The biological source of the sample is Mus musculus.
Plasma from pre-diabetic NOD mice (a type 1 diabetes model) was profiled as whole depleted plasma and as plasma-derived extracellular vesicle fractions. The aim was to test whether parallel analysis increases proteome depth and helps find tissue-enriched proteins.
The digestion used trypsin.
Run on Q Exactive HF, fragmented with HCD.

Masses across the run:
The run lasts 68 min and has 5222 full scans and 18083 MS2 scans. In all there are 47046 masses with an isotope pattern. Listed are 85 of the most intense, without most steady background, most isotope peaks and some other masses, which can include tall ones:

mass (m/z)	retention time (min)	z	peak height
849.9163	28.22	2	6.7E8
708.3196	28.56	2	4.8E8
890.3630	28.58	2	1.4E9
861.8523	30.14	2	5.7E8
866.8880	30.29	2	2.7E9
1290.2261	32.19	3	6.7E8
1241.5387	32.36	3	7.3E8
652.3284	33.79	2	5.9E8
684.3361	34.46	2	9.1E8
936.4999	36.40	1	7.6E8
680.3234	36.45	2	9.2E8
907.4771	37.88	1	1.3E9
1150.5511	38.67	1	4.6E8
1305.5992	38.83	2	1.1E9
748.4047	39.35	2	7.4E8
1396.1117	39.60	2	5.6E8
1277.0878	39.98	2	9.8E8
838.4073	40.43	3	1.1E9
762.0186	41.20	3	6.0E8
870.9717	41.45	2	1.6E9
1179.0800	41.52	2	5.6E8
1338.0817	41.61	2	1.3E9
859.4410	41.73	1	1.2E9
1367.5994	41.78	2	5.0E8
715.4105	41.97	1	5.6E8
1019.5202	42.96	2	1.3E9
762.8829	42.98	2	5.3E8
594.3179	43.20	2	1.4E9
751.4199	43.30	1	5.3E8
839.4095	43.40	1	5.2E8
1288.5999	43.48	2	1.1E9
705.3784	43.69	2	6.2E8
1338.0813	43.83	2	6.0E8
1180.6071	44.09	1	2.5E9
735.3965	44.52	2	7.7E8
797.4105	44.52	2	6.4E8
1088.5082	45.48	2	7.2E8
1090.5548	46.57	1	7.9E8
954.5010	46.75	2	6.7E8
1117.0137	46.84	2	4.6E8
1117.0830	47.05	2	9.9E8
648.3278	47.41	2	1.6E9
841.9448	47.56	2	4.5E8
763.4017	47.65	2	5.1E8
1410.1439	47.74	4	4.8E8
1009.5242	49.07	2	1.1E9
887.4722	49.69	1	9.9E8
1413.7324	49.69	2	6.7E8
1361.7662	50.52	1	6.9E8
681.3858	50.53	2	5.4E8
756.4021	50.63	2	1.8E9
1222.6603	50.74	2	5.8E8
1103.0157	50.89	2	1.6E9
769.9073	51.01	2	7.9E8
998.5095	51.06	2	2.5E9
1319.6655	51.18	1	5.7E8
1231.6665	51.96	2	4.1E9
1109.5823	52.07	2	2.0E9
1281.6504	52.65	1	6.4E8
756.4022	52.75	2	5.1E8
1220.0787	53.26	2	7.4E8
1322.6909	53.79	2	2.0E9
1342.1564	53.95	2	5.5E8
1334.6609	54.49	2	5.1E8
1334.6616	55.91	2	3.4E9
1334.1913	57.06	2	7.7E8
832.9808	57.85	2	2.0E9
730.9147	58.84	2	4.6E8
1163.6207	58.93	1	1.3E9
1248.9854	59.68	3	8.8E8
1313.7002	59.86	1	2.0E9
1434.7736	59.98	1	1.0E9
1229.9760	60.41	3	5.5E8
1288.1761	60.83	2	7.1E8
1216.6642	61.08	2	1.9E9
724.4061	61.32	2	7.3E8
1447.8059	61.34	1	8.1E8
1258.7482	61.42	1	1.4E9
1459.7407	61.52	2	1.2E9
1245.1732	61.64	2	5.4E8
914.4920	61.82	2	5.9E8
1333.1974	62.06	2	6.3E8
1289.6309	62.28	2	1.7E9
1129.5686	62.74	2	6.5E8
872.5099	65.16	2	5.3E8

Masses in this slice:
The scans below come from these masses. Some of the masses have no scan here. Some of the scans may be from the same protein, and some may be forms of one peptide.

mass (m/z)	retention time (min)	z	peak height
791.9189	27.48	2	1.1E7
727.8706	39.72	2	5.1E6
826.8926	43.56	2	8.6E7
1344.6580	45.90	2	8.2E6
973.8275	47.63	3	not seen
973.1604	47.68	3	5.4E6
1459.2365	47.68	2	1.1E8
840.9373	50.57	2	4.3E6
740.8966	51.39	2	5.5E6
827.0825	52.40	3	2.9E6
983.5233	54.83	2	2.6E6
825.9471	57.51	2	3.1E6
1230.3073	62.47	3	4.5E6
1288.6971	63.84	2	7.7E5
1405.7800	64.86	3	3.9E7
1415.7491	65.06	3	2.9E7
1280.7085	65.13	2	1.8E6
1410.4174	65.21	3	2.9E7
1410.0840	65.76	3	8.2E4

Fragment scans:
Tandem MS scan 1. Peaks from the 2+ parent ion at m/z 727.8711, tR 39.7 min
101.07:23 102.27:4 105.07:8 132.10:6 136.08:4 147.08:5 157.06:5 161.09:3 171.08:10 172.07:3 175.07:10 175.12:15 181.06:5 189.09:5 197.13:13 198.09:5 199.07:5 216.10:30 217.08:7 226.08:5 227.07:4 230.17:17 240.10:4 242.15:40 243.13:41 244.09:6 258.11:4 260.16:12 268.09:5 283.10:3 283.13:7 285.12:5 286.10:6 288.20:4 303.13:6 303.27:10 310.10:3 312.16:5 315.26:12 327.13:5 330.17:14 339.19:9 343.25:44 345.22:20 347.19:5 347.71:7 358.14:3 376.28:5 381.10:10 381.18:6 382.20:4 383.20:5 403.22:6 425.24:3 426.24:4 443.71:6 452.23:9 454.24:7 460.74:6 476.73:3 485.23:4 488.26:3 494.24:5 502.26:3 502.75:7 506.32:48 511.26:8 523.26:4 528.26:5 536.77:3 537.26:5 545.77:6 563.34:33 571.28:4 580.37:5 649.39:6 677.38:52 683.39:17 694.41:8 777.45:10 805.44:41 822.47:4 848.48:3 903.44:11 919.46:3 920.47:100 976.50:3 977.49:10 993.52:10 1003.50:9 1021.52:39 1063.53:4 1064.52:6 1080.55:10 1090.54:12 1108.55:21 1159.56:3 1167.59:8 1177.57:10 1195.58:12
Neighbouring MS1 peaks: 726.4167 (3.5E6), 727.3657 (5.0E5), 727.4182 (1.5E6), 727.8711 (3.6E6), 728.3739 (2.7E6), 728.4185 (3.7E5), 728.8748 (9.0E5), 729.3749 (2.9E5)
Peak identities:
m/z 132.10: y1
m/z 260.16: y2
m/z 347.19: y3
m/z 343.25: b1
m/z 506.32: b2
m/z 563.34: b3
m/z 677.38: b4
m/z 805.44: b5
m/z 920.47: b6
m/z 1021.52: b7
m/z 1108.55: b8
m/z 1195.58: b9
m/z 242.15: y2-H2O
m/z 243.13: y2-NH3
m/z 330.17: y3-NH3
m/z 903.44: b6-NH3
m/z 1003.50: b7-H2O
m/z 1090.54: b8-H2O
m/z 1177.57: b9-H2O
m/z 315.26: a1
m/z 649.39: a4
m/z 777.45: a5
m/z 993.52: a7
m/z 1080.55: a8
m/z 1167.59: a9
m/z 147.08: int SS-CO
m/z 157.06: int SS-H2O
m/z 161.09: int TS-CO
m/z 171.08: int TS-H2O
m/z 172.07: int GN
m/z 175.07: int SS
m/z 189.09: int TS
m/z 198.09: int SQ-H2O
m/z 199.07: int DT-H2O
m/z 216.10: int SQ
m/z 217.08: int DT
m/z 244.09: int QD
m/z 285.12: int SSQ-H2O
m/z 303.13: int SSQ
m/z 358.14: int NQD
m/z 101.07: immonium Q
m/z 136.08: immonium Y
m/z 230.17: cleaved tag
Peptide call: [+229.1629]-IYGNQDTSSQL [0.99]
Protein: Inter-alpha-trypsin inhibitor heavy chain H2 (Itih2, Q61703)

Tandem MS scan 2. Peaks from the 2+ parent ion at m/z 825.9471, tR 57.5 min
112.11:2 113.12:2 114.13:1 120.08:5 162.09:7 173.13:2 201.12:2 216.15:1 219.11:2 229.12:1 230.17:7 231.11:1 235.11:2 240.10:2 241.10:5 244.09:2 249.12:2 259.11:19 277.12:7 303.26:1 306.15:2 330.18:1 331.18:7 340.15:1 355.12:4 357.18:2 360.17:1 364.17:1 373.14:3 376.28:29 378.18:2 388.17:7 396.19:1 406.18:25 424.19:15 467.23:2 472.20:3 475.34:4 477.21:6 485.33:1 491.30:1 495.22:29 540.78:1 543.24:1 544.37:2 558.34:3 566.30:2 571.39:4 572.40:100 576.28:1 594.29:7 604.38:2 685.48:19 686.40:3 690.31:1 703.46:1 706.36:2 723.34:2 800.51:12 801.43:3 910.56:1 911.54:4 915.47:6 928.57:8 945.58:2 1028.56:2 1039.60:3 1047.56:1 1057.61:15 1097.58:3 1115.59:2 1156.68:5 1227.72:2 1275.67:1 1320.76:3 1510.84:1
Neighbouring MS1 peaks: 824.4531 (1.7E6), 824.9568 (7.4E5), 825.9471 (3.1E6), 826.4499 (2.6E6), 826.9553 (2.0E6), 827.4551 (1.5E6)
Peak identities:
m/z 558.34: b3
m/z 686.40: b4
m/z 801.43: b5
m/z 915.47: b6
m/z 1028.56: b7
m/z 1115.59: b8
m/z 1275.67: y12-H2O
m/z 1097.58: b8-H2O
m/z 120.08: immonium F
m/z 230.17: cleaved tag
Peptide call: [+229.1629]-QSIQDNISLFSLG [0.65]
Protein: Inter-alpha-trypsin inhibitor heavy chain H2 (Itih2, Q61703), if the peptide is right

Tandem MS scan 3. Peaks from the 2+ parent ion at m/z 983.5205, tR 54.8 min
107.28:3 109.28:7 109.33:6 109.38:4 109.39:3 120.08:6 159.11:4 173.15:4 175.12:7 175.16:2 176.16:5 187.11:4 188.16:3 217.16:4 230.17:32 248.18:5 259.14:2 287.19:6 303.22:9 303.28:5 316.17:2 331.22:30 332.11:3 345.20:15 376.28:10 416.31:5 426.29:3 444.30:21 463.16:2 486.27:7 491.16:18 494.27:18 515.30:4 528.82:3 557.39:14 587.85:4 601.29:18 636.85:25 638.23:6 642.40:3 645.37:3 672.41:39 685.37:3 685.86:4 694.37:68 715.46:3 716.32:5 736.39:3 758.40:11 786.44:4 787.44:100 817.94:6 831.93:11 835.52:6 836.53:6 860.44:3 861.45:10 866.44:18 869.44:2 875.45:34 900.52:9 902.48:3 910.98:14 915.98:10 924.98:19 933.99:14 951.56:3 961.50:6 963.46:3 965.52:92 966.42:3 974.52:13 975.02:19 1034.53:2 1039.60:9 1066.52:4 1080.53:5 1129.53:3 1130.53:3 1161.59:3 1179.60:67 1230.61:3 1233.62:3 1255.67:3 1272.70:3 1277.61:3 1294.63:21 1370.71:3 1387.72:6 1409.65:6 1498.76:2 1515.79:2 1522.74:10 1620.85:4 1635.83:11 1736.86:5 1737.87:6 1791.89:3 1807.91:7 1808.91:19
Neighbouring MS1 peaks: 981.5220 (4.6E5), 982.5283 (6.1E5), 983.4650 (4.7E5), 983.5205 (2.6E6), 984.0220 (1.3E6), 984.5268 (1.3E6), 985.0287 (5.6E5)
Peak identities:
m/z 217.16: y2
m/z 1066.52: y9
m/z 1179.60: y10
m/z 1294.63: y11
m/z 1409.65: y12
m/z 1522.74: y13
m/z 1635.83: y14
m/z 331.22: b1
m/z 444.30: b2
m/z 557.39: b3
m/z 672.41: b4
m/z 787.44: b5
m/z 900.52: b6
m/z 528.82: b7^2
m/z 1272.70: b9
m/z 636.85: b9^2
m/z 1387.72: b10
m/z 694.37: b10^2
m/z 1515.79: b11
m/z 758.40: b11^2
m/z 831.93: b12^2
m/z 875.45: b13^2
m/z 924.98: b14^2
m/z 1161.59: y10-H2O
m/z 1277.61: y11-NH3
m/z 426.29: b2-H2O
m/z 1039.60: b7-NH3
m/z 1255.67: b9-NH3
m/z 1370.71: b10-NH3
m/z 685.37: b10-H2O^2
m/z 1498.76: b11-NH3
m/z 866.44: b13-H2O^2
m/z 915.98: b14-H2O^2
m/z 303.22: a1
m/z 416.31: a2
m/z 974.52: p-H2O^2
m/z 975.02: p-NH3^2
m/z 159.11: int SV-CO
m/z 187.11: int SV
m/z 332.11: int TDD
m/z 486.27: int DLRT
m/z 120.08: immonium F
m/z 230.17: cleaved tag
m/z 685.86: b10-H2O^2 iso1
Peptide call: [+229.1629]-TILDDLRTDDQFSVV [0.99]
Protein: Inter-alpha-trypsin inhibitor heavy chain H2 (Itih2, Q61703)

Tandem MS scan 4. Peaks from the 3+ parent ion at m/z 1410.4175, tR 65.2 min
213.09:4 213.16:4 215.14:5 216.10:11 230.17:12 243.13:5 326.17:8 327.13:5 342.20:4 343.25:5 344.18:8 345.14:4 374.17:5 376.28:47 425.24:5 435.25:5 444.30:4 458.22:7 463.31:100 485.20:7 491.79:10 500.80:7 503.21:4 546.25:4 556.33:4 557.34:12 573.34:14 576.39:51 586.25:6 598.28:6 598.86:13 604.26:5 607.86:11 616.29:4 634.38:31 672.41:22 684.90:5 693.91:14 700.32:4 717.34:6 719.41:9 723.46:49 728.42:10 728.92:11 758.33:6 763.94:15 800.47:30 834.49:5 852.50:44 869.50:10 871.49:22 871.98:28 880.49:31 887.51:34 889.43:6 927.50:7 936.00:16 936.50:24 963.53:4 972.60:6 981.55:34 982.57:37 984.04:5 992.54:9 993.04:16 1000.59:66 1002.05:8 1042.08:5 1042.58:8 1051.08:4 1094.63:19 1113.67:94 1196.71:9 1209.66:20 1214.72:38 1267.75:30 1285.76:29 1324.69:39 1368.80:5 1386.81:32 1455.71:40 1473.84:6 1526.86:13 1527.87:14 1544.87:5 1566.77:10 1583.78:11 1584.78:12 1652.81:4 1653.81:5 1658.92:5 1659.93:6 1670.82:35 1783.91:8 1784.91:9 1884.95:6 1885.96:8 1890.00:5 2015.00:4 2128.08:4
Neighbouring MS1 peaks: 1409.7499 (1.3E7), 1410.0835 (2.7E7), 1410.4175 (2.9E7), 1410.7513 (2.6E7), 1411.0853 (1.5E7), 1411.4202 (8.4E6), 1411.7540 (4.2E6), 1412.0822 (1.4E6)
Peak identities:
m/z 376.28: y1
m/z 463.31: y2
m/z 576.39: y3
m/z 723.46: y4
m/z 852.50: y5
m/z 981.55: y6
m/z 1094.63: y7
m/z 1209.66: y8
m/z 1324.69: y9
m/z 1455.71: y10
m/z 1583.78: y11
m/z 1670.82: y12
m/z 1783.91: y13
m/z 1884.95: y14
m/z 343.25: b1
m/z 444.30: b2
m/z 573.34: b3
m/z 672.41: b4
m/z 800.47: b5
m/z 887.51: b6
m/z 1000.59: b7
m/z 1113.67: b8
m/z 1214.72: b9
m/z 1285.76: b10
m/z 1386.81: b11
m/z 1473.84: b12
m/z 1544.87: b13
m/z 1658.92: b14
m/z 834.49: y5-H2O
m/z 963.53: y6-H2O
m/z 1566.77: y11-NH3
m/z 1652.81: y12-H2O
m/z 869.50: b6-H2O
m/z 1196.71: b9-H2O
m/z 1267.75: b10-H2O
m/z 1368.80: b11-H2O
m/z 1526.86: b13-H2O
m/z 972.60: a7
m/z 213.16: int LV
m/z 215.14: int IT
m/z 216.10: int QS
m/z 243.13: int EL
m/z 326.17: int TEL-H2O
m/z 327.13: int NTE-H2O
m/z 342.20: int ELV
m/z 344.18: int TEL
m/z 345.14: int NTE
m/z 374.17: int TSAN
m/z 458.22: int TEVQ
m/z 230.17: cleaved tag
m/z 1527.87: b13-H2O iso1
m/z 1584.78: y11 iso1
m/z 1653.81: y12-H2O iso1
m/z 1659.93: b14 iso1
m/z 1784.91: y13 iso1
m/z 1885.96: y14 iso1
Peptide call: [+229.1629]-LTEVQSIITATSANTELVLETLSQMDDLEEFLSK[+229.1629] selected as M+2 [0.99]
Protein: Inter-alpha-trypsin inhibitor heavy chain H2 (Itih2, Q61703)

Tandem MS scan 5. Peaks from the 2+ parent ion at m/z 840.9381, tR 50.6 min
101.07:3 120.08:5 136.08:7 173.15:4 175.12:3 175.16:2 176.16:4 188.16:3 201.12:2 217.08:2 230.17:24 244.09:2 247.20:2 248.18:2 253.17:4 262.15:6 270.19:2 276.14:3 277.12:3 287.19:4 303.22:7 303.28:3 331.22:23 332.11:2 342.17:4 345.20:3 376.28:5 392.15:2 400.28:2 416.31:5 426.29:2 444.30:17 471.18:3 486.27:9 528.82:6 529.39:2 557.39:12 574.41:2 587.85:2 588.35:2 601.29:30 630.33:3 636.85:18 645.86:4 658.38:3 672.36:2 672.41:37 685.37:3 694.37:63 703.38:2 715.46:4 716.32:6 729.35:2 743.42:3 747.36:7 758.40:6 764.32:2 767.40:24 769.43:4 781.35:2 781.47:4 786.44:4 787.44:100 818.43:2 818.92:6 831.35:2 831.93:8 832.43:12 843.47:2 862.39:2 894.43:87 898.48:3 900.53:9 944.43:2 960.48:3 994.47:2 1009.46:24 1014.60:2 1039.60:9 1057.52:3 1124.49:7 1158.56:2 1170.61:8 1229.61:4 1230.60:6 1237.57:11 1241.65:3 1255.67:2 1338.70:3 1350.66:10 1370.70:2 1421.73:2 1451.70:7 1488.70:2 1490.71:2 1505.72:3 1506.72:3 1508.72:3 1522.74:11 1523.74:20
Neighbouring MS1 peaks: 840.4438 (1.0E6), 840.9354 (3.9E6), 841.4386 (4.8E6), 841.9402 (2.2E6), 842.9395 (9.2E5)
Compared with scan 3, the neutral mass is about 285.16 Da lighter. The peaks in common include that scan's b3, b4, b5, b6, b7^2, b9^2, b10^2 and b11^2. Moved by the same mass: scan 3's y9 to 781.35 (y6 here), y10 to 894.43 (y7 here), y11 to 1009.46 (y8 here), y12 to 1124.49 (y9 here), y13 to 1237.57 (y10 here).
Peak identities:
m/z 781.35: y6
m/z 894.43: y7
m/z 1009.46: y8
m/z 1124.49: y9
m/z 1237.57: y10
m/z 1350.66: y11
m/z 331.22: b1
m/z 444.30: b2
m/z 557.39: b3
m/z 672.41: b4
m/z 787.44: b5
m/z 900.53: b6
m/z 528.82: b7^2
m/z 636.85: b9^2
m/z 694.37: b10^2
m/z 758.40: b11^2
m/z 276.14: y2-H2O
m/z 277.12: y2-NH3
m/z 392.15: y3-NH3
m/z 764.32: y6-NH3
m/z 426.29: b2-H2O
m/z 769.43: b5-H2O
m/z 1039.60: b7-NH3
m/z 1255.67: b9-NH3
m/z 1370.70: b10-NH3
m/z 685.37: b10-H2O^2
m/z 303.22: a1
m/z 416.31: a2
m/z 529.39: a3
m/z 831.93: p-H2O^2
m/z 832.43: p-NH3^2
m/z 217.08: int TD
m/z 244.09: int DQ
m/z 270.19: int LR
m/z 332.11: int TDD
m/z 486.27: int DLRT
m/z 101.07: immonium Q
m/z 120.08: immonium F
m/z 230.17: cleaved tag
Peptide call: [+229.1629]-TILDDLRTDDQF [0.99]
Protein: Inter-alpha-trypsin inhibitor heavy chain H2 (Itih2, Q61703)

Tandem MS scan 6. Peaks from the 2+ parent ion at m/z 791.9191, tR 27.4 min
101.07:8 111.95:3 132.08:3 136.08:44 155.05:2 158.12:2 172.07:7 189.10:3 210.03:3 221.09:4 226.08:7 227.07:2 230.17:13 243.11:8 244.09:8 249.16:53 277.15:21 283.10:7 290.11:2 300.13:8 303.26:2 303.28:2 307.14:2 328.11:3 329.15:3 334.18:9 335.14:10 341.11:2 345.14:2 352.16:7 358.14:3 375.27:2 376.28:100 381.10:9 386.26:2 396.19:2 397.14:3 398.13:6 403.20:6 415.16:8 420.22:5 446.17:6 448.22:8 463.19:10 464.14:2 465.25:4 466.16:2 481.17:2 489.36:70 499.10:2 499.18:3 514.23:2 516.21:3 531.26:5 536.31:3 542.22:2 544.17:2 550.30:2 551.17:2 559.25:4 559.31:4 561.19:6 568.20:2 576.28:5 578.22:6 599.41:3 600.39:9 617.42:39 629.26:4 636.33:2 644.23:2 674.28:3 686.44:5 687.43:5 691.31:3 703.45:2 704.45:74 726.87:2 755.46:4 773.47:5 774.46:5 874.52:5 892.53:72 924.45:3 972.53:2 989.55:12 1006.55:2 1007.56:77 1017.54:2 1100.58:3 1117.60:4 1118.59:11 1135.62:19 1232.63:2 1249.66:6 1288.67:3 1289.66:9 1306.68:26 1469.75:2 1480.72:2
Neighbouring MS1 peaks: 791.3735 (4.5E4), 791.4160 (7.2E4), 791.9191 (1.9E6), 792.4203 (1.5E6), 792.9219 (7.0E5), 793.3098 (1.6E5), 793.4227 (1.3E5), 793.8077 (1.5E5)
Peak identities:
m/z 376.28: y1
m/z 489.36: y2
m/z 617.42: y3
m/z 704.45: y4
m/z 892.53: y6
m/z 1007.56: y7
m/z 1135.62: y8
m/z 1249.66: y9
m/z 1306.68: y10
m/z 1469.75: y11
m/z 277.15: b2
m/z 334.18: b3
m/z 448.22: b4
m/z 576.28: b5
m/z 691.31: b6
m/z 599.41: y3-H2O
m/z 600.39: y3-NH3
m/z 686.44: y4-H2O
m/z 687.43: y4-NH3
m/z 773.47: y5-H2O
m/z 774.46: y5-NH3
m/z 874.52: y6-H2O
m/z 989.55: y7-H2O
m/z 1117.60: y8-H2O
m/z 1118.59: y8-NH3
m/z 559.31: y8-H2O^2
m/z 1232.63: y9-NH3
m/z 1288.67: y10-H2O
m/z 1289.66: y10-NH3
m/z 726.87: y11-NH3^2
m/z 559.25: b5-NH3
m/z 674.28: b6-NH3
m/z 249.16: a2
m/z 420.22: a4
m/z 172.07: int GN
m/z 221.09: int YG
m/z 243.11: int NQ
m/z 244.09: int QD
m/z 300.13: int GNQ
m/z 335.14: int YGN
m/z 345.14: int QDT
m/z 358.14: int NQD
m/z 415.16: int GNQD
m/z 463.19: int YGNQ
m/z 101.07: immonium Q
m/z 136.08: immonium Y
m/z 230.17: cleaved tag
Peptide call: IYGNQDTSSQLK[+229.1629] [0.99]
Protein: Inter-alpha-trypsin inhibitor heavy chain H2 (Itih2, Q61703)

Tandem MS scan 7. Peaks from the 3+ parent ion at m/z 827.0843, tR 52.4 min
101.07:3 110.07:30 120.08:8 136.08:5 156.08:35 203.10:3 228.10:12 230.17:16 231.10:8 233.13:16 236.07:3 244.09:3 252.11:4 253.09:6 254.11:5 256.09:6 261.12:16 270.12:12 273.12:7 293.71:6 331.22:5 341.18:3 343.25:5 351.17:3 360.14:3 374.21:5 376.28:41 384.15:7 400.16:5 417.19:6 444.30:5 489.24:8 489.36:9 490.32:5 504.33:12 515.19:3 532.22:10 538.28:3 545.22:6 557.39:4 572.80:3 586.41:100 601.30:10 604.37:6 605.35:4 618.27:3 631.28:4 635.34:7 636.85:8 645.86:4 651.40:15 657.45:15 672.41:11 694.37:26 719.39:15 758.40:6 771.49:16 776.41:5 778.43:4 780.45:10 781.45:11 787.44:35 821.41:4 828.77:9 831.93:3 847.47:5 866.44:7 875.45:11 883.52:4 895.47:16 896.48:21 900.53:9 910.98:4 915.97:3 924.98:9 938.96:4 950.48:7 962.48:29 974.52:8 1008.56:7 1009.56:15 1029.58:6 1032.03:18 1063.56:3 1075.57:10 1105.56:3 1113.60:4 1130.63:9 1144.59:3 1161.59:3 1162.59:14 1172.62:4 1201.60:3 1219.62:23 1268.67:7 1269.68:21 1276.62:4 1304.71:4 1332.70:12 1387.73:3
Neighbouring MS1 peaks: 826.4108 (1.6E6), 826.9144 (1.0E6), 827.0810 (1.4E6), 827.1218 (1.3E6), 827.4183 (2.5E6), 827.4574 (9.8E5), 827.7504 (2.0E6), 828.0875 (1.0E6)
Against scan 3, this peptide measures about 513.20 Da heavier. The peaks in common include that scan's b5, b9^2, b10, b10^2, b11^2, b12^2, b13^2 and b14^2.
Peak identities:
m/z 156.08: y1
m/z 270.12: y2
m/z 417.19: y3
m/z 532.22: y4
m/z 631.28: y5
m/z 331.22: b1
m/z 444.30: b2
m/z 557.39: b3
m/z 672.41: b4
m/z 787.44: b5
m/z 636.85: b9^2
m/z 1387.73: b10
m/z 694.37: b10^2
m/z 758.40: b11^2
m/z 831.93: b12^2
m/z 875.45: b13^2
m/z 924.98: b14^2
m/z 974.52: b15^2
m/z 1032.03: b16^2
m/z 1105.56: b17^2
m/z 1162.59: b18^2
m/z 252.11: y2-H2O
m/z 253.09: y2-NH3
m/z 400.16: y3-NH3
m/z 515.19: y4-NH3
m/z 866.44: b13-H2O^2
m/z 915.97: b14-H2O^2
m/z 821.41: p-NH3^3
m/z 101.07: immonium Q
m/z 110.07: immonium H
m/z 120.08: immonium F
m/z 230.17: cleaved tag
Peptide call: [+229.1629]-TILDDLRTDDQFSVVDFNH [0.99]
Protein: Inter-alpha-trypsin inhibitor heavy chain H2 (Itih2, Q61703)

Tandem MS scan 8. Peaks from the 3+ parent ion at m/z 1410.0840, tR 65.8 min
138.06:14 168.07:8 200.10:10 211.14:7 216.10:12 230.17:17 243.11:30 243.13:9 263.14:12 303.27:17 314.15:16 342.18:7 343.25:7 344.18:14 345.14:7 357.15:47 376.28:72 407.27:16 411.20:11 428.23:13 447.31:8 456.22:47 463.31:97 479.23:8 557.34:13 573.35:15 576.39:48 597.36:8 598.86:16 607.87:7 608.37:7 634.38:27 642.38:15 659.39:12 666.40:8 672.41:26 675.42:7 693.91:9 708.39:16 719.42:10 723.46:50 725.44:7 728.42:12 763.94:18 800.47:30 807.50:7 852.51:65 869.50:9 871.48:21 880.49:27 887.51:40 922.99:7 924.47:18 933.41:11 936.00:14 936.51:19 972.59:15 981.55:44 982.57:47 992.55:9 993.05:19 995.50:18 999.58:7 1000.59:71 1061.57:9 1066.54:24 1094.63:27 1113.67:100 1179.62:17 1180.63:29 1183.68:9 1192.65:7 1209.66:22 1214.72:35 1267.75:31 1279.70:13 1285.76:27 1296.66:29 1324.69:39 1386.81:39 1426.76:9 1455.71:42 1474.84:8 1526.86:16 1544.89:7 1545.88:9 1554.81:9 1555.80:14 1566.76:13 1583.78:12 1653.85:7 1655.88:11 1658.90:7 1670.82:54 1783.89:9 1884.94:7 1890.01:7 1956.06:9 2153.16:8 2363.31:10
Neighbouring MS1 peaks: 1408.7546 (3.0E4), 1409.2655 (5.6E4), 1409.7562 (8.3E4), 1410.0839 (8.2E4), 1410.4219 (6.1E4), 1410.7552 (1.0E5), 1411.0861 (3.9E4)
Peak identities:
m/z 376.28: y1
m/z 463.31: y2
m/z 576.39: y3
m/z 723.46: y4
m/z 852.51: y5
m/z 981.55: y6
m/z 1094.63: y7
m/z 1209.66: y8
m/z 1324.69: y9
m/z 1455.71: y10
m/z 1583.78: y11
m/z 1670.82: y12
m/z 1783.89: y13
m/z 1884.94: y14
m/z 343.25: b1
m/z 573.35: b3
m/z 672.41: b4
m/z 800.47: b5
m/z 887.51: b6
m/z 1000.59: b7
m/z 1113.67: b8
m/z 1214.72: b9
m/z 1285.76: b10
m/z 1386.81: b11
m/z 1544.89: b13
m/z 1566.76: y11-NH3
m/z 869.50: b6-H2O
m/z 1267.75: b10-H2O
m/z 1526.86: b13-H2O
m/z 972.59: a7
m/z 216.10: int QS
m/z 243.13: int EL
m/z 344.18: int TEL
m/z 345.14: int NTE
m/z 230.17: cleaved tag
m/z 1545.88: b13 iso1
Peptide call: [+229.1629]-LTEVQSIITATSANTELVLETLSQMDDLEEFLSK[+229.1629] selected as M+1 [0.98]
Protein: Inter-alpha-trypsin inhibitor heavy chain H2 (Itih2, Q61703)

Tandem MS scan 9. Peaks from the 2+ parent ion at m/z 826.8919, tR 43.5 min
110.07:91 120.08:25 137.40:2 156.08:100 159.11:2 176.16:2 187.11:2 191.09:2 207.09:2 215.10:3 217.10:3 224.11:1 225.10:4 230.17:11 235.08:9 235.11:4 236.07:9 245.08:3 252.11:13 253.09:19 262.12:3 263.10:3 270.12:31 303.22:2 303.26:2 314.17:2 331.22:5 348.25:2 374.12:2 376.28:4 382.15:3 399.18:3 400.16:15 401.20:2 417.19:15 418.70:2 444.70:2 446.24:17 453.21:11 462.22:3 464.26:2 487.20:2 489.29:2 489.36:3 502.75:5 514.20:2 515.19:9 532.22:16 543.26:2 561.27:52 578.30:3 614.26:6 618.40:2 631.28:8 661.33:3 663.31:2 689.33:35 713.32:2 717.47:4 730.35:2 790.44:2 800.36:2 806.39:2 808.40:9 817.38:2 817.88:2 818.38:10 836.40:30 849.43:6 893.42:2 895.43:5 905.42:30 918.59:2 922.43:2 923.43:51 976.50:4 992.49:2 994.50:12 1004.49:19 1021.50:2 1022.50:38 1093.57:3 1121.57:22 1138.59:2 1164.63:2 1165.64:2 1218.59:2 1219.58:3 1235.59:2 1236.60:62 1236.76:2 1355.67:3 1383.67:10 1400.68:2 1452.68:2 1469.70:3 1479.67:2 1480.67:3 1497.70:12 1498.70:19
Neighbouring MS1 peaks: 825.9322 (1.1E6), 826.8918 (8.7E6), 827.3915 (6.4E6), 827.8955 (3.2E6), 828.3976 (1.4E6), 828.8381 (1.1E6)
Against scan 7, the neutral mass is about 826.46 Da lighter. Shared peaks include scan 7's b1, y1, y2, y3, y4 and y5. Moved by the same mass: scan 7's b10 to 561.27 (b3 here).
Peak identities:
m/z 156.08: y1
m/z 270.12: y2
m/z 417.19: y3
m/z 532.22: y4
m/z 631.28: y5
m/z 730.35: y6
m/z 817.38: y7
m/z 331.22: b1
m/z 446.24: b2
m/z 561.27: b3
m/z 689.33: b4
m/z 836.40: b5
m/z 923.43: b6
m/z 1022.50: b7
m/z 1121.57: b8
m/z 1236.60: b9
m/z 1383.67: b10
m/z 1497.70: b11
m/z 252.11: y2-H2O
m/z 253.09: y2-NH3
m/z 399.18: y3-H2O
m/z 400.16: y3-NH3
m/z 514.20: y4-H2O
m/z 515.19: y4-NH3
m/z 614.26: y5-NH3
m/z 713.32: y6-NH3
m/z 800.36: y7-NH3
m/z 543.26: b3-H2O
m/z 905.42: b6-H2O
m/z 1004.49: b7-H2O
m/z 1218.59: b9-H2O
m/z 1219.58: b9-NH3
m/z 1480.67: b11-NH3
m/z 303.22: a1
m/z 661.33: a4
m/z 808.40: a5
m/z 895.43: a6
m/z 994.50: a7
m/z 1093.57: a8
m/z 1355.67: a10
m/z 817.88: p-H2O^2
m/z 818.38: p-NH3^2
m/z 159.11: int SV-CO
m/z 187.11: int SV
m/z 215.10: int VD
m/z 217.10: int FS-H2O
m/z 235.11: int FS
m/z 262.12: int FN
m/z 263.10: int DF
m/z 314.17: int VVD
m/z 401.20: int SVVD
m/z 110.07: immonium H
m/z 120.08: immonium F
m/z 230.17: cleaved tag
m/z 1498.70: b11 iso1
Peptide call: [+229.1629]-TDDQFSVVDFNH [0.99]
Protein: Inter-alpha-trypsin inhibitor heavy chain H2 (Itih2, Q61703)

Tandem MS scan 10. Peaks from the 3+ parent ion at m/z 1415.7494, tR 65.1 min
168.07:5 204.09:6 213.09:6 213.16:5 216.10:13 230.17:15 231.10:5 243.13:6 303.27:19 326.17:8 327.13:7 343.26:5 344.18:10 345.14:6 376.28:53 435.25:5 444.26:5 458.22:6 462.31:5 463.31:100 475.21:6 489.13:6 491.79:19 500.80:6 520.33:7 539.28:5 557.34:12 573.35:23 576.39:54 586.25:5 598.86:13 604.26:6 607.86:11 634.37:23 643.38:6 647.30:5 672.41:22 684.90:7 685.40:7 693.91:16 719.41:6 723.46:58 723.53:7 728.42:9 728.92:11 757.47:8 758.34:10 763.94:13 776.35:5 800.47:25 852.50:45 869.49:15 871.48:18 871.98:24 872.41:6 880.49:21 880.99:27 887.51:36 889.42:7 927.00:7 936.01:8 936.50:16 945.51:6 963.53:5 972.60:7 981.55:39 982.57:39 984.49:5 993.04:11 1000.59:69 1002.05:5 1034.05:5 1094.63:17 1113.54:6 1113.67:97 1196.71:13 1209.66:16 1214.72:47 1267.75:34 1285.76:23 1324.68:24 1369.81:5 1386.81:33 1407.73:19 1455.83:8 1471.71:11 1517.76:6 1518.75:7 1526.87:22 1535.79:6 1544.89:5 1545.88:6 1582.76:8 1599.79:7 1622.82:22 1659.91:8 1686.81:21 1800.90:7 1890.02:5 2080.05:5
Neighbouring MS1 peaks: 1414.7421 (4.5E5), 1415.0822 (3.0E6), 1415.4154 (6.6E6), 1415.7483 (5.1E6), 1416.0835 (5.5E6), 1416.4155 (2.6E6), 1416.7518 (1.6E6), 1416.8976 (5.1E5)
Peak identities:
m/z 376.28: y1
m/z 463.31: y2
m/z 576.39: y3
m/z 723.46: y4
m/z 852.50: y5
m/z 981.55: y6
m/z 1094.63: y7
m/z 1209.66: y8
m/z 1324.68: y9
m/z 1471.71: y10
m/z 1599.79: y11
m/z 1686.81: y12
m/z 1622.82: y27^2
m/z 343.26: b1
m/z 573.35: b3
m/z 672.41: b4
m/z 800.47: b5
m/z 887.51: b6
m/z 1000.59: b7
m/z 1113.67: b8
m/z 1214.72: b9
m/z 1285.76: b10
m/z 1386.81: b11
m/z 1544.89: b13
m/z 1659.91: b14
m/z 963.53: y6-H2O
m/z 1407.73: y10-CH4SO
m/z 1535.79: y11-CH4SO
m/z 1582.76: y11-NH3
m/z 869.49: b6-H2O
m/z 982.57: b7-H2O
m/z 1196.71: b9-H2O
m/z 1267.75: b10-H2O
m/z 1455.83: b12-H2O
m/z 1526.87: b13-H2O
m/z 972.60: a7
m/z 213.09: int TE-H2O
m/z 213.16: int LV
m/z 216.10: int QS
m/z 231.10: int TE
m/z 243.13: int EL
m/z 326.17: int TEL-H2O
m/z 344.18: int TEL
m/z 458.22: int TEVQ
m/z 230.17: cleaved tag
Peptide call: [+229.1629]-LTEVQSIITATSAN[+0.9840]TELVLETLSQM[+15.9949]DDLEEFLSK[+229.1629] selected as M+1 [0.55]; alternatively [+229.1629]-LTEVQSIITATSANTELVLETLSQM[+15.9949]DDLEEFLSK[+229.1629] selected as M+2 [0.30]
Protein: Inter-alpha-trypsin inhibitor heavy chain H2 (Itih2, Q61703)

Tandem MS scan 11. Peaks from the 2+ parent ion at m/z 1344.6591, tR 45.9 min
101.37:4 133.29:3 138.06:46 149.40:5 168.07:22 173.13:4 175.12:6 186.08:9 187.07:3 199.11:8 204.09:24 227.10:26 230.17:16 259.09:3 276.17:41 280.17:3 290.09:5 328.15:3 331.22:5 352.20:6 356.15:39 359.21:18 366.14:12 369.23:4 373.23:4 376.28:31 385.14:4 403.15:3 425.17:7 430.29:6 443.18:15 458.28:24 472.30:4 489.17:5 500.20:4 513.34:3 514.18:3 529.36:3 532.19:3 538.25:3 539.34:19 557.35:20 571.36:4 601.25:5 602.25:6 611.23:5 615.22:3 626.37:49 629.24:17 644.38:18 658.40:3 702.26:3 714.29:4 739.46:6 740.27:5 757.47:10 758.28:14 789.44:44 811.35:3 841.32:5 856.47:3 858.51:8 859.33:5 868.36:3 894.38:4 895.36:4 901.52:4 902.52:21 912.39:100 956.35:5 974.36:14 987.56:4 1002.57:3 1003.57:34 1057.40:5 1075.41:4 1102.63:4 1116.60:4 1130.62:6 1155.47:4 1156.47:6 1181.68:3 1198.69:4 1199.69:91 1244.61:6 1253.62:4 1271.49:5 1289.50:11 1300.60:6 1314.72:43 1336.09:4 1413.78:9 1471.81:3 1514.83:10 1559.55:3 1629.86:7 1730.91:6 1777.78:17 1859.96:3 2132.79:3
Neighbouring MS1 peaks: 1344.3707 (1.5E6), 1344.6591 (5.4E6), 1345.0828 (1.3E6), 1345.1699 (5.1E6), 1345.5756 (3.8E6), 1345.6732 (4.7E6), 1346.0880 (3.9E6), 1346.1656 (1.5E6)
Peak identities:
m/z 376.28: y1
m/z 539.34: y2
m/z 626.37: y3
m/z 789.44: y4
m/z 902.52: y5
m/z 1003.57: y6
m/z 1102.63: y7
m/z 1199.69: y8
m/z 1314.72: y9
m/z 1413.78: y10
m/z 1514.83: y11
m/z 1629.86: y12
m/z 1730.91: y13
m/z 1859.96: y14
m/z 1181.68: y8-H2O
m/z 280.17: b3-H2O
m/z 538.25: b5-H2O
m/z 811.35: b8-H2O
m/z 1156.47: b11-H2O
m/z 173.13: a2
m/z 356.15: int PEE
m/z 403.15: int EESG
m/z 443.18: int PEES
m/z 500.20: int PEESG
m/z 629.24: int PEESGE
m/z 230.17: cleaved tag
Peptide call: SLPEESGEETDTVDPVTLYSYK[+229.1629] [0.99]
Protein: Inter-alpha-trypsin inhibitor heavy chain H2 (Itih2, Q61703)

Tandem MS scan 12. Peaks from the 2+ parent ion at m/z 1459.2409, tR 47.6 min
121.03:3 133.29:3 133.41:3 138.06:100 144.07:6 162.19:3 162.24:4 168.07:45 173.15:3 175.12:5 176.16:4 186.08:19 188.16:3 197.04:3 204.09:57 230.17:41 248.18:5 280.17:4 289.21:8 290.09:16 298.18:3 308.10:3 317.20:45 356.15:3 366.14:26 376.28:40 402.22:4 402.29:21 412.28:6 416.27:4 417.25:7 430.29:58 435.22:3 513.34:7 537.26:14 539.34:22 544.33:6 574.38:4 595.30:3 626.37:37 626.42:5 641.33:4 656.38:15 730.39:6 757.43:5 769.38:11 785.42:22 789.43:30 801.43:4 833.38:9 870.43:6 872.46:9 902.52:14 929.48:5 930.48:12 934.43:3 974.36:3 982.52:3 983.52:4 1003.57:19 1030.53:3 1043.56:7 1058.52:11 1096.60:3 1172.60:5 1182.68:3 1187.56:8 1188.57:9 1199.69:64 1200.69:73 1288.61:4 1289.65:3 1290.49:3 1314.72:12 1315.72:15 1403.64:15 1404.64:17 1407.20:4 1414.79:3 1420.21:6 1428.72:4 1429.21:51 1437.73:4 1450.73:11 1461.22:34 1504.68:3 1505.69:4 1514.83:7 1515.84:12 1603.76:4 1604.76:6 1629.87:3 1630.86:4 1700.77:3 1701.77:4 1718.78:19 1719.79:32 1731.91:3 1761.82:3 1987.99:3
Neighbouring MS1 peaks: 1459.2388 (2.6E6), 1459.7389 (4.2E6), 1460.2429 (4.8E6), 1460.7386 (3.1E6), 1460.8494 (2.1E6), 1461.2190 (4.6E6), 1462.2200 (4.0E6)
Compared with scan 11, the neutral mass is about 229.16 Da heavier. Shared peaks include scan 11's y3, y4, y5, y6, y8, y9, y11 and y12.
Peak identities:
m/z 376.28: y1
m/z 539.34: y2
m/z 626.37: y3
m/z 789.43: y4
m/z 902.52: y5
m/z 1003.57: y6
m/z 1199.69: y8
m/z 1314.72: y9
m/z 1514.83: y11
m/z 1629.87: y12
m/z 930.48: y14^2
m/z 317.20: b1
m/z 430.29: b2
m/z 656.38: b4
m/z 785.42: b5
m/z 872.46: b6
m/z 929.48: b7
m/z 1058.52: b8
m/z 1187.56: b9
m/z 1288.61: b10
m/z 1403.64: b11
m/z 1504.68: b12
m/z 1603.76: b13
m/z 1718.78: b14
m/z 412.28: b2-H2O
m/z 1700.77: b14-H2O
m/z 289.21: a1
m/z 402.29: a2
m/z 757.43: a5
m/z 1030.53: a8
m/z 1450.73: p-NH3^2
m/z 280.17: int PVT-H2O
m/z 298.18: int PVT
m/z 356.15: int PEE
m/z 230.17: cleaved tag
m/z 1188.57: b9 iso1
m/z 1200.69: y8 iso1
m/z 1315.72: y9 iso1
m/z 1404.64: b11 iso1
m/z 1505.69: b12 iso1
m/z 1515.84: y11 iso1
m/z 1604.76: b13 iso1
m/z 1630.86: y12 iso1
m/z 1701.77: b14-H2O iso1
m/z 1719.79: b14 iso1
Peptide call: [+229.1629]-SLPEESGEETDTVDPVTLYSYK[+229.1629] [0.99]
Protein: Inter-alpha-trypsin inhibitor heavy chain H2 (Itih2, Q61703)

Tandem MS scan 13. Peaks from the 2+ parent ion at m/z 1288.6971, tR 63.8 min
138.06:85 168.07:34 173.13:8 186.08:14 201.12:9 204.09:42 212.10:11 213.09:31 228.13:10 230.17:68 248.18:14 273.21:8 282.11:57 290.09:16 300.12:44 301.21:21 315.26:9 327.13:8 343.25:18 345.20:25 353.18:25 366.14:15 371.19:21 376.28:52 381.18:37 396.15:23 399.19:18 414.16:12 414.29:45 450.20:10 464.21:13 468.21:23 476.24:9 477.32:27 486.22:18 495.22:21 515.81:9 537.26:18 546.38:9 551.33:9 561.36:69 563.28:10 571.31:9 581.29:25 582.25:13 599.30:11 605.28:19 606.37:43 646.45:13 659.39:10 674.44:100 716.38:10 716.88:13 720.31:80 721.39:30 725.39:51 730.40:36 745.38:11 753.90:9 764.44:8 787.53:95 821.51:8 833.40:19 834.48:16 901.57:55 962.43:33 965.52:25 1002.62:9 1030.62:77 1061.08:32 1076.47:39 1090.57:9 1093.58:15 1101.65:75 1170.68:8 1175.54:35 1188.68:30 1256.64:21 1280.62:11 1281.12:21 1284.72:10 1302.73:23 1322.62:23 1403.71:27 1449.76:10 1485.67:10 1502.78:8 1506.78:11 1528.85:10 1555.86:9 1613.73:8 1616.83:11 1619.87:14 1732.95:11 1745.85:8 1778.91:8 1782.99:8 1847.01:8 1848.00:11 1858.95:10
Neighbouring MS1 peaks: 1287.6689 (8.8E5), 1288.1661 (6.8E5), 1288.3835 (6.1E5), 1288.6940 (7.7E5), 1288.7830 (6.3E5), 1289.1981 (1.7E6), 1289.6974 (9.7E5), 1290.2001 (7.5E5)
Peak identities:
m/z 730.40: y7
m/z 301.21: b1
m/z 414.29: b2
m/z 561.36: b3
m/z 674.44: b4
m/z 787.53: b5
m/z 901.57: b6
m/z 1030.62: b7
m/z 1101.65: b8
m/z 1188.68: b9
m/z 1302.73: b10
m/z 1449.76: b11
m/z 1506.78: b12
m/z 1619.87: b13
m/z 1732.95: b14
m/z 1847.01: b15
m/z 1170.68: b9-H2O
m/z 1284.72: b10-H2O
m/z 1555.86: b13-CH4SO
m/z 1782.99: b15-CH4SO
m/z 273.21: a1
m/z 646.45: a4
m/z 1002.62: a7
m/z 282.11: int PDS-H2O
m/z 300.12: int PDS
m/z 327.13: int NPD
m/z 399.19: int PDSV
m/z 414.16: int NPDS
m/z 486.22: int PDSVS
m/z 599.30: int PDSVSL
m/z 230.17: cleaved tag
m/z 1848.00: b15 iso1
Peptide call: [+229.1629]-AIFILNEASNM[+15.9949]GLLNPDSVSLI [0.99]
Protein: Inter-alpha-trypsin inhibitor heavy chain H2 (Itih2, Q61703)

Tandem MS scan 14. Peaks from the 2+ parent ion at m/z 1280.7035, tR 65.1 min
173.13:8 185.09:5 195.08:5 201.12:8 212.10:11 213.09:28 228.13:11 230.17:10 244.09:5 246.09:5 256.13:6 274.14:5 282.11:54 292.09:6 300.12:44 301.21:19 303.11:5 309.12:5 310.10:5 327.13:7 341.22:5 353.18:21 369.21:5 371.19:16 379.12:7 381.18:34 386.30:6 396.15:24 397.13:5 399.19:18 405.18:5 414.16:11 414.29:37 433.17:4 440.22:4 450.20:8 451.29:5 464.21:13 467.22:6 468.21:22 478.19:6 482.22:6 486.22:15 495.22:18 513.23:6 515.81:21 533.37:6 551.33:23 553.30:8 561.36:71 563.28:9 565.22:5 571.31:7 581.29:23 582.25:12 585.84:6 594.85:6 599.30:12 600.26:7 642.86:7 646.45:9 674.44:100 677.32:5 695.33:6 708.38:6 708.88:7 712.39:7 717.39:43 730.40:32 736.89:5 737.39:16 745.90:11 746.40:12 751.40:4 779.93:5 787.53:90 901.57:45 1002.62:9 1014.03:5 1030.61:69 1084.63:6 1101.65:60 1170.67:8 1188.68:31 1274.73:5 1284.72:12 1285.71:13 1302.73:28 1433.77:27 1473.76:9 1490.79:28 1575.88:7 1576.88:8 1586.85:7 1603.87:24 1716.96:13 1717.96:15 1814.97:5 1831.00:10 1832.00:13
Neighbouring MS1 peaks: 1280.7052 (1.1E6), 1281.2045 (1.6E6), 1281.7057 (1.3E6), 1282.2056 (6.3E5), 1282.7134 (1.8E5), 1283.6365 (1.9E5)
Relative to scan 13, the neutral mass is about 15.99 Da lighter. The peaks in common include scan 13's b4, b5, b6, b7, b8, b9, b10 and y7. Moved by the same mass: that scan's b11 to 1433.77, b12 to 1490.79, b13 to 1603.87, b14 to 1716.96, b15 to 1831.00.
Peak identities:
m/z 730.40: y7
m/z 301.21: b1
m/z 414.29: b2
m/z 561.36: b3
m/z 674.44: b4
m/z 787.53: b5
m/z 901.57: b6
m/z 1030.61: b7
m/z 1101.65: b8
m/z 1188.68: b9
m/z 1302.73: b10
m/z 1433.77: b11
m/z 1490.79: b12
m/z 1603.87: b13
m/z 1716.96: b14
m/z 1831.00: b15
m/z 712.39: y7-H2O
m/z 1084.63: b8-NH3
m/z 1170.67: b9-H2O
m/z 1284.72: b10-H2O
m/z 1473.76: b12-NH3
m/z 1586.85: b13-NH3
m/z 386.30: a2
m/z 533.37: a3
m/z 646.45: a4
m/z 1002.62: a7
m/z 1274.73: a10
m/z 1575.88: a13
m/z 173.13: int SL-CO
m/z 185.09: int PD-CO
m/z 201.12: int SL
m/z 212.10: int NP
m/z 213.09: int PD
m/z 228.13: int LN
m/z 244.09: int NE
m/z 246.09: int NM
m/z 256.13: int SVS-H2O
m/z 274.14: int SVS
m/z 282.11: int PDS-H2O
m/z 300.12: int PDS
m/z 303.11: int NMG
m/z 327.13: int NPD
m/z 341.22: int ILN
m/z 399.19: int PDSV
m/z 414.16: int NPDS
m/z 440.22: int LNPD
m/z 486.22: int PDSVS
m/z 599.30: int PDSVSL
m/z 230.17: cleaved tag
m/z 1285.71: b10-H2O iso1
m/z 1576.88: a13 iso1
m/z 1717.96: b14 iso1
m/z 1832.00: b15 iso1
Peptide call: [+229.1629]-AIFILNEASNMGLLNPDSVSLI [0.99]
Protein: Inter-alpha-trypsin inhibitor heavy chain H2 (Itih2, Q61703)

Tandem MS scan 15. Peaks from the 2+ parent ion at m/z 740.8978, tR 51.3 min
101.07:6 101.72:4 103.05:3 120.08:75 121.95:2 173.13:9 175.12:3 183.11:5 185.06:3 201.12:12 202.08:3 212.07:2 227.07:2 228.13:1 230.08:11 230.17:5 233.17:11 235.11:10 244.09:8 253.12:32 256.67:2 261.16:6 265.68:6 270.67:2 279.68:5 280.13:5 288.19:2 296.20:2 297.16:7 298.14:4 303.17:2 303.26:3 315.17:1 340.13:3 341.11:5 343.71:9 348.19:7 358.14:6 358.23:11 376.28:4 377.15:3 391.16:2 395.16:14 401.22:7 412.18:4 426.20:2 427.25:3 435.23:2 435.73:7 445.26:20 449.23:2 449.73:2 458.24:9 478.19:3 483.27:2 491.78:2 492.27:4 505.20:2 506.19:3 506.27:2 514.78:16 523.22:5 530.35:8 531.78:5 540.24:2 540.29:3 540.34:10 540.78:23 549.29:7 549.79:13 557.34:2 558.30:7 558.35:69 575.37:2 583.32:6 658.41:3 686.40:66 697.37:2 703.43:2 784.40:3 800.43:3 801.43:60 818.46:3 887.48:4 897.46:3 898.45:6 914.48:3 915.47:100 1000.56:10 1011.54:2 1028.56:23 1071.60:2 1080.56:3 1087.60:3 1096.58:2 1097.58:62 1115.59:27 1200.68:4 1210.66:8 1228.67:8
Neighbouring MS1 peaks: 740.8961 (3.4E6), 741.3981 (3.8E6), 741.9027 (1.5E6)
Peak identities:
m/z 253.12: y2
m/z 358.23: b1
m/z 445.26: b2
m/z 558.35: b3
m/z 686.40: b4
m/z 801.43: b5
m/z 915.47: b6
m/z 1028.56: b7
m/z 1115.59: b8
m/z 1228.67: b9
m/z 235.11: y2-H2O
m/z 348.19: y3-H2O
m/z 435.23: y4-H2O
m/z 427.25: b2-H2O
m/z 540.34: b3-H2O
m/z 784.40: b5-NH3
m/z 897.46: b6-H2O
m/z 898.45: b6-NH3
m/z 1011.54: b7-NH3
m/z 1097.58: b8-H2O
m/z 1210.66: b9-H2O
m/z 530.35: a3
m/z 658.41: a4
m/z 887.48: a6
m/z 1000.56: a7
m/z 1087.60: a8
m/z 1200.68: a9
m/z 173.13: int SI-CO
m/z 183.11: int SI-H2O
m/z 201.12: int SI
m/z 202.08: int DN-CO
m/z 228.13: int NI
m/z 230.08: int DN
m/z 233.17: int LF-CO
m/z 244.09: int QD
m/z 261.16: int LF
m/z 297.16: int NIS-H2O
m/z 315.17: int NIS
m/z 358.14: int QDN
m/z 101.07: immonium Q
m/z 120.08: immonium F
m/z 230.17: cleaved tag
Peptide call: [+229.1629]-QSIQDNISLFS [0.99]
Protein: Inter-alpha-trypsin inhibitor heavy chain H2 (Itih2, Q61703)

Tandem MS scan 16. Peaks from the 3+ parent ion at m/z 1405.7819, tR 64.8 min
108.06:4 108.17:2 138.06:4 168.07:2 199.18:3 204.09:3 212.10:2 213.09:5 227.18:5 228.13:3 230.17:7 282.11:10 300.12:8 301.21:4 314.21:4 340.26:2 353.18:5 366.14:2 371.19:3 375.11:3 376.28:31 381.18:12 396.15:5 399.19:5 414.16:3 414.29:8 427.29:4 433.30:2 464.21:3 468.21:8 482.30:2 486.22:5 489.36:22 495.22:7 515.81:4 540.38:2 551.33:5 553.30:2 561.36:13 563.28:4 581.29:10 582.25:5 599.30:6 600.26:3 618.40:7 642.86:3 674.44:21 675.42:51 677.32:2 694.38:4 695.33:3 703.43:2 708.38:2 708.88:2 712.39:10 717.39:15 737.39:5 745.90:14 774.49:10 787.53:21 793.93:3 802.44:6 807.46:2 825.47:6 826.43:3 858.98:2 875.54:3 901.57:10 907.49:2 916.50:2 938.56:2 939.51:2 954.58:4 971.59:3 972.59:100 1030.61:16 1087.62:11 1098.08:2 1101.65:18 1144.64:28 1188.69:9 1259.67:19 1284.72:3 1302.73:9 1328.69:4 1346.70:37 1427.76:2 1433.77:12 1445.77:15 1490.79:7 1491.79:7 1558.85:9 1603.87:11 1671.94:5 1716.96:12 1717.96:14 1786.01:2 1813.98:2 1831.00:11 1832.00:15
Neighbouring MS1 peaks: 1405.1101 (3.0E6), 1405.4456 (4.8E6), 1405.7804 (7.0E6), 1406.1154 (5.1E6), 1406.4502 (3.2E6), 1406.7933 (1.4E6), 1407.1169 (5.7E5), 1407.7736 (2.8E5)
Peak identities:
m/z 376.28: y1
m/z 489.36: y2
m/z 618.40: y3
m/z 675.42: y4
m/z 774.49: y5
m/z 875.54: y6
m/z 972.59: y7
m/z 1087.62: y8
m/z 1144.64: y9
m/z 1259.67: y10
m/z 1346.70: y11
m/z 1445.77: y12
m/z 1558.85: y13
m/z 1671.94: y14
m/z 301.21: b1
m/z 414.29: b2
m/z 561.36: b3
m/z 674.44: b4
m/z 787.53: b5
m/z 901.57: b6
m/z 1030.61: b7
m/z 1101.65: b8
m/z 1188.69: b9
m/z 1302.73: b10
m/z 1433.77: b11
m/z 1490.79: b12
m/z 1603.87: b13
m/z 1716.96: b14
m/z 1831.00: b15
m/z 954.58: y7-H2O
m/z 1328.69: y11-H2O
m/z 1427.76: y12-H2O
m/z 1284.72: b10-H2O
m/z 1813.98: b15-NH3
m/z 199.18: int IL-CO
m/z 212.10: int NP
m/z 213.09: int PD
m/z 227.18: int IL
m/z 228.13: int LN
m/z 282.11: int PDS-H2O
m/z 300.12: int PDS
m/z 314.21: int SLI
m/z 340.26: int LII
m/z 375.11: int SDGD
m/z 399.19: int PDSV
m/z 414.16: int NPDS
m/z 427.29: int SLII
m/z 486.22: int PDSVS
m/z 599.30: int PDSVSL
m/z 230.17: cleaved tag
m/z 1491.79: b12 iso1
m/z 1717.96: b14 iso1
m/z 1832.00: b15 iso1
Peptide call: [+229.1629]-AIFILNEASNMGLLNPDSVSLIILVSDGDPTVGELK[+229.1629] selected as M+2 [0.98]
Protein: Inter-alpha-trypsin inhibitor heavy chain H2 (Itih2, Q61703)

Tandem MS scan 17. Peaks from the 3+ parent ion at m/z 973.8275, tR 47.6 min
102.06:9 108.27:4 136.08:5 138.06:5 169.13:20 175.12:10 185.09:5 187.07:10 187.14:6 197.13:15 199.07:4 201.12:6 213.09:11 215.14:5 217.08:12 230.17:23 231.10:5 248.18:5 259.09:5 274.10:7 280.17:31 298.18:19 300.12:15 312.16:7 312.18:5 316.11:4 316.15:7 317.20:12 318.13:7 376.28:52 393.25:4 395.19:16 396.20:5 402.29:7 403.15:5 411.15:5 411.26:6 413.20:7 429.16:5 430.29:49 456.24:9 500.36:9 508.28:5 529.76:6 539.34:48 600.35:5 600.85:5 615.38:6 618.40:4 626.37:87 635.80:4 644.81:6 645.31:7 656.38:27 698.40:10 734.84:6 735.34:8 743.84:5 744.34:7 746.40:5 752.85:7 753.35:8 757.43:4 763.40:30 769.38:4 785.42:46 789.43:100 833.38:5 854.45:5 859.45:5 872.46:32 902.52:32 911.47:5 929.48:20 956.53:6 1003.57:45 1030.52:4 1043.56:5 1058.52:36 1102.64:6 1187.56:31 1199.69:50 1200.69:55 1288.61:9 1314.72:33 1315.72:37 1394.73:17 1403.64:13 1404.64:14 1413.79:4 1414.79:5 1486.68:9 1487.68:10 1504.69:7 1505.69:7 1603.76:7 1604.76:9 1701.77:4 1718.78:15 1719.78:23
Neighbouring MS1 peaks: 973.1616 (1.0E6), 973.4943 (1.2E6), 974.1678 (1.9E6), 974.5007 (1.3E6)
Peak identities:
m/z 376.28: y1
m/z 539.34: y2
m/z 626.37: y3
m/z 789.43: y4
m/z 902.52: y5
m/z 1003.57: y6
m/z 1102.64: y7
m/z 1199.69: y8
m/z 600.35: y8^2
m/z 1314.72: y9
m/z 1413.79: y10
m/z 317.20: b1
m/z 430.29: b2
m/z 656.38: b4
m/z 785.42: b5
m/z 872.46: b6
m/z 929.48: b7
m/z 1058.52: b8
m/z 1187.56: b9
m/z 1288.61: b10
m/z 1403.64: b11
m/z 1504.69: b12
m/z 1603.76: b13
m/z 1718.78: b14
m/z 854.45: b6-H2O
m/z 911.47: b7-H2O
m/z 1486.68: b12-H2O
m/z 402.29: a2
m/z 757.43: a5
m/z 1030.52: a8
m/z 169.13: int PV-CO
m/z 185.09: int DP-CO
m/z 187.07: int GE
m/z 187.14: int TL-CO
m/z 197.13: int PV
m/z 199.07: int ES-H2O
m/z 201.12: int TV
m/z 213.09: int DP
m/z 215.14: int TL
m/z 217.08: int ES
m/z 231.10: int ET
m/z 259.09: int EE
m/z 274.10: int ESG
m/z 280.17: int PVT-H2O
m/z 298.18: int PVT
m/z 300.12: int TDT-H2O
m/z 312.16: int VDP
m/z 316.11: int GEE
m/z 316.15: int DTV
m/z 318.13: int TDT
m/z 403.15: int EESG
m/z 411.26: int PVTL
m/z 413.20: int TVDP
m/z 102.06: immonium E
m/z 136.08: immonium Y
m/z 230.17: cleaved tag
m/z 600.85: y8^2 iso1
m/z 1200.69: y8 iso1
m/z 1315.72: y9 iso1
m/z 1404.64: b11 iso1
m/z 1414.79: y10 iso1
m/z 1487.68: b12-H2O iso1
m/z 1505.69: b12 iso1
m/z 1604.76: b13 iso1
m/z 1719.78: b14 iso1
Peptide call: [+229.1629]-SLPEESGEETDTVDPVTLYSYK[+229.1629] selected as M+2 [0.99]
Protein: Inter-alpha-trypsin inhibitor heavy chain H2 (Itih2, Q61703)

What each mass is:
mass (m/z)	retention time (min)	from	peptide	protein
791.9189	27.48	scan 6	IYGNQDTSSQLK[+229.1629]	Itih2
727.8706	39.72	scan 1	[+229.1629]-IYGNQDTSSQL	Itih2
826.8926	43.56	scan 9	[+229.1629]-TDDQFSVVDFNH	Itih2
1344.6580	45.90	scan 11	SLPEESGEETDTVDPVTLYSYK[+229.1629]	Itih2
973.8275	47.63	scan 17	[+229.1629]-SLPEESGEETDTVDPVTLYSYK[+229.1629] selected as M+2	Itih2
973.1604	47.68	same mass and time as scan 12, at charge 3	[+229.1629]-SLPEESGEETDTVDPVTLYSYK[+229.1629]	Itih2
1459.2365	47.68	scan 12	[+229.1629]-SLPEESGEETDTVDPVTLYSYK[+229.1629]	Itih2
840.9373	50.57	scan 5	[+229.1629]-TILDDLRTDDQF	Itih2
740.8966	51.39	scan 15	[+229.1629]-QSIQDNISLFS	Itih2
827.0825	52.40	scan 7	[+229.1629]-TILDDLRTDDQFSVVDFNH	Itih2
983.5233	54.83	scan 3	[+229.1629]-TILDDLRTDDQFSVV	Itih2
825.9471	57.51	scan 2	[+229.1629]-QSIQDNISLFSLG (uncertain)	Itih2, if the peptide is right
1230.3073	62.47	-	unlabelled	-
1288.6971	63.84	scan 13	[+229.1629]-AIFILNEASNM[+15.9949]GLLNPDSVSLI	Itih2
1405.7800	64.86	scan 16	[+229.1629]-AIFILNEASNMGLLNPDSVSLIILVSDGDPTVGELK[+229.1629] selected as M+2	Itih2
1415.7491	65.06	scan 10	[+229.1629]-LTEVQSIITATSAN[+0.9840]TELVLETLSQM[+15.9949]DDLEEFLSK[+229.1629] selected as M+1 (uncertain)	Itih2
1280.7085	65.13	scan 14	[+229.1629]-AIFILNEASNMGLLNPDSVSLI	Itih2
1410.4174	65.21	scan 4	[+229.1629]-LTEVQSIITATSANTELVLETLSQMDDLEEFLSK[+229.1629] selected as M+2	Itih2
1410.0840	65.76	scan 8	[+229.1629]-LTEVQSIITATSANTELVLETLSQMDDLEEFLSK[+229.1629] selected as M+1	Itih2

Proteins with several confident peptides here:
- Scans 1, 3, 4, 5, 6, 7, 8, 9, 10, 11, 12, 13, 14, 15, 16 and 17: 11 peptides of Inter-alpha-trypsin inhibitor heavy chain H2 (Itih2, Q61703). These scans cover residues 55-76, 335-353, 395-430, 440-450, 476-487 and 538-571 of its 946 residues. Scan 2 may belong here too.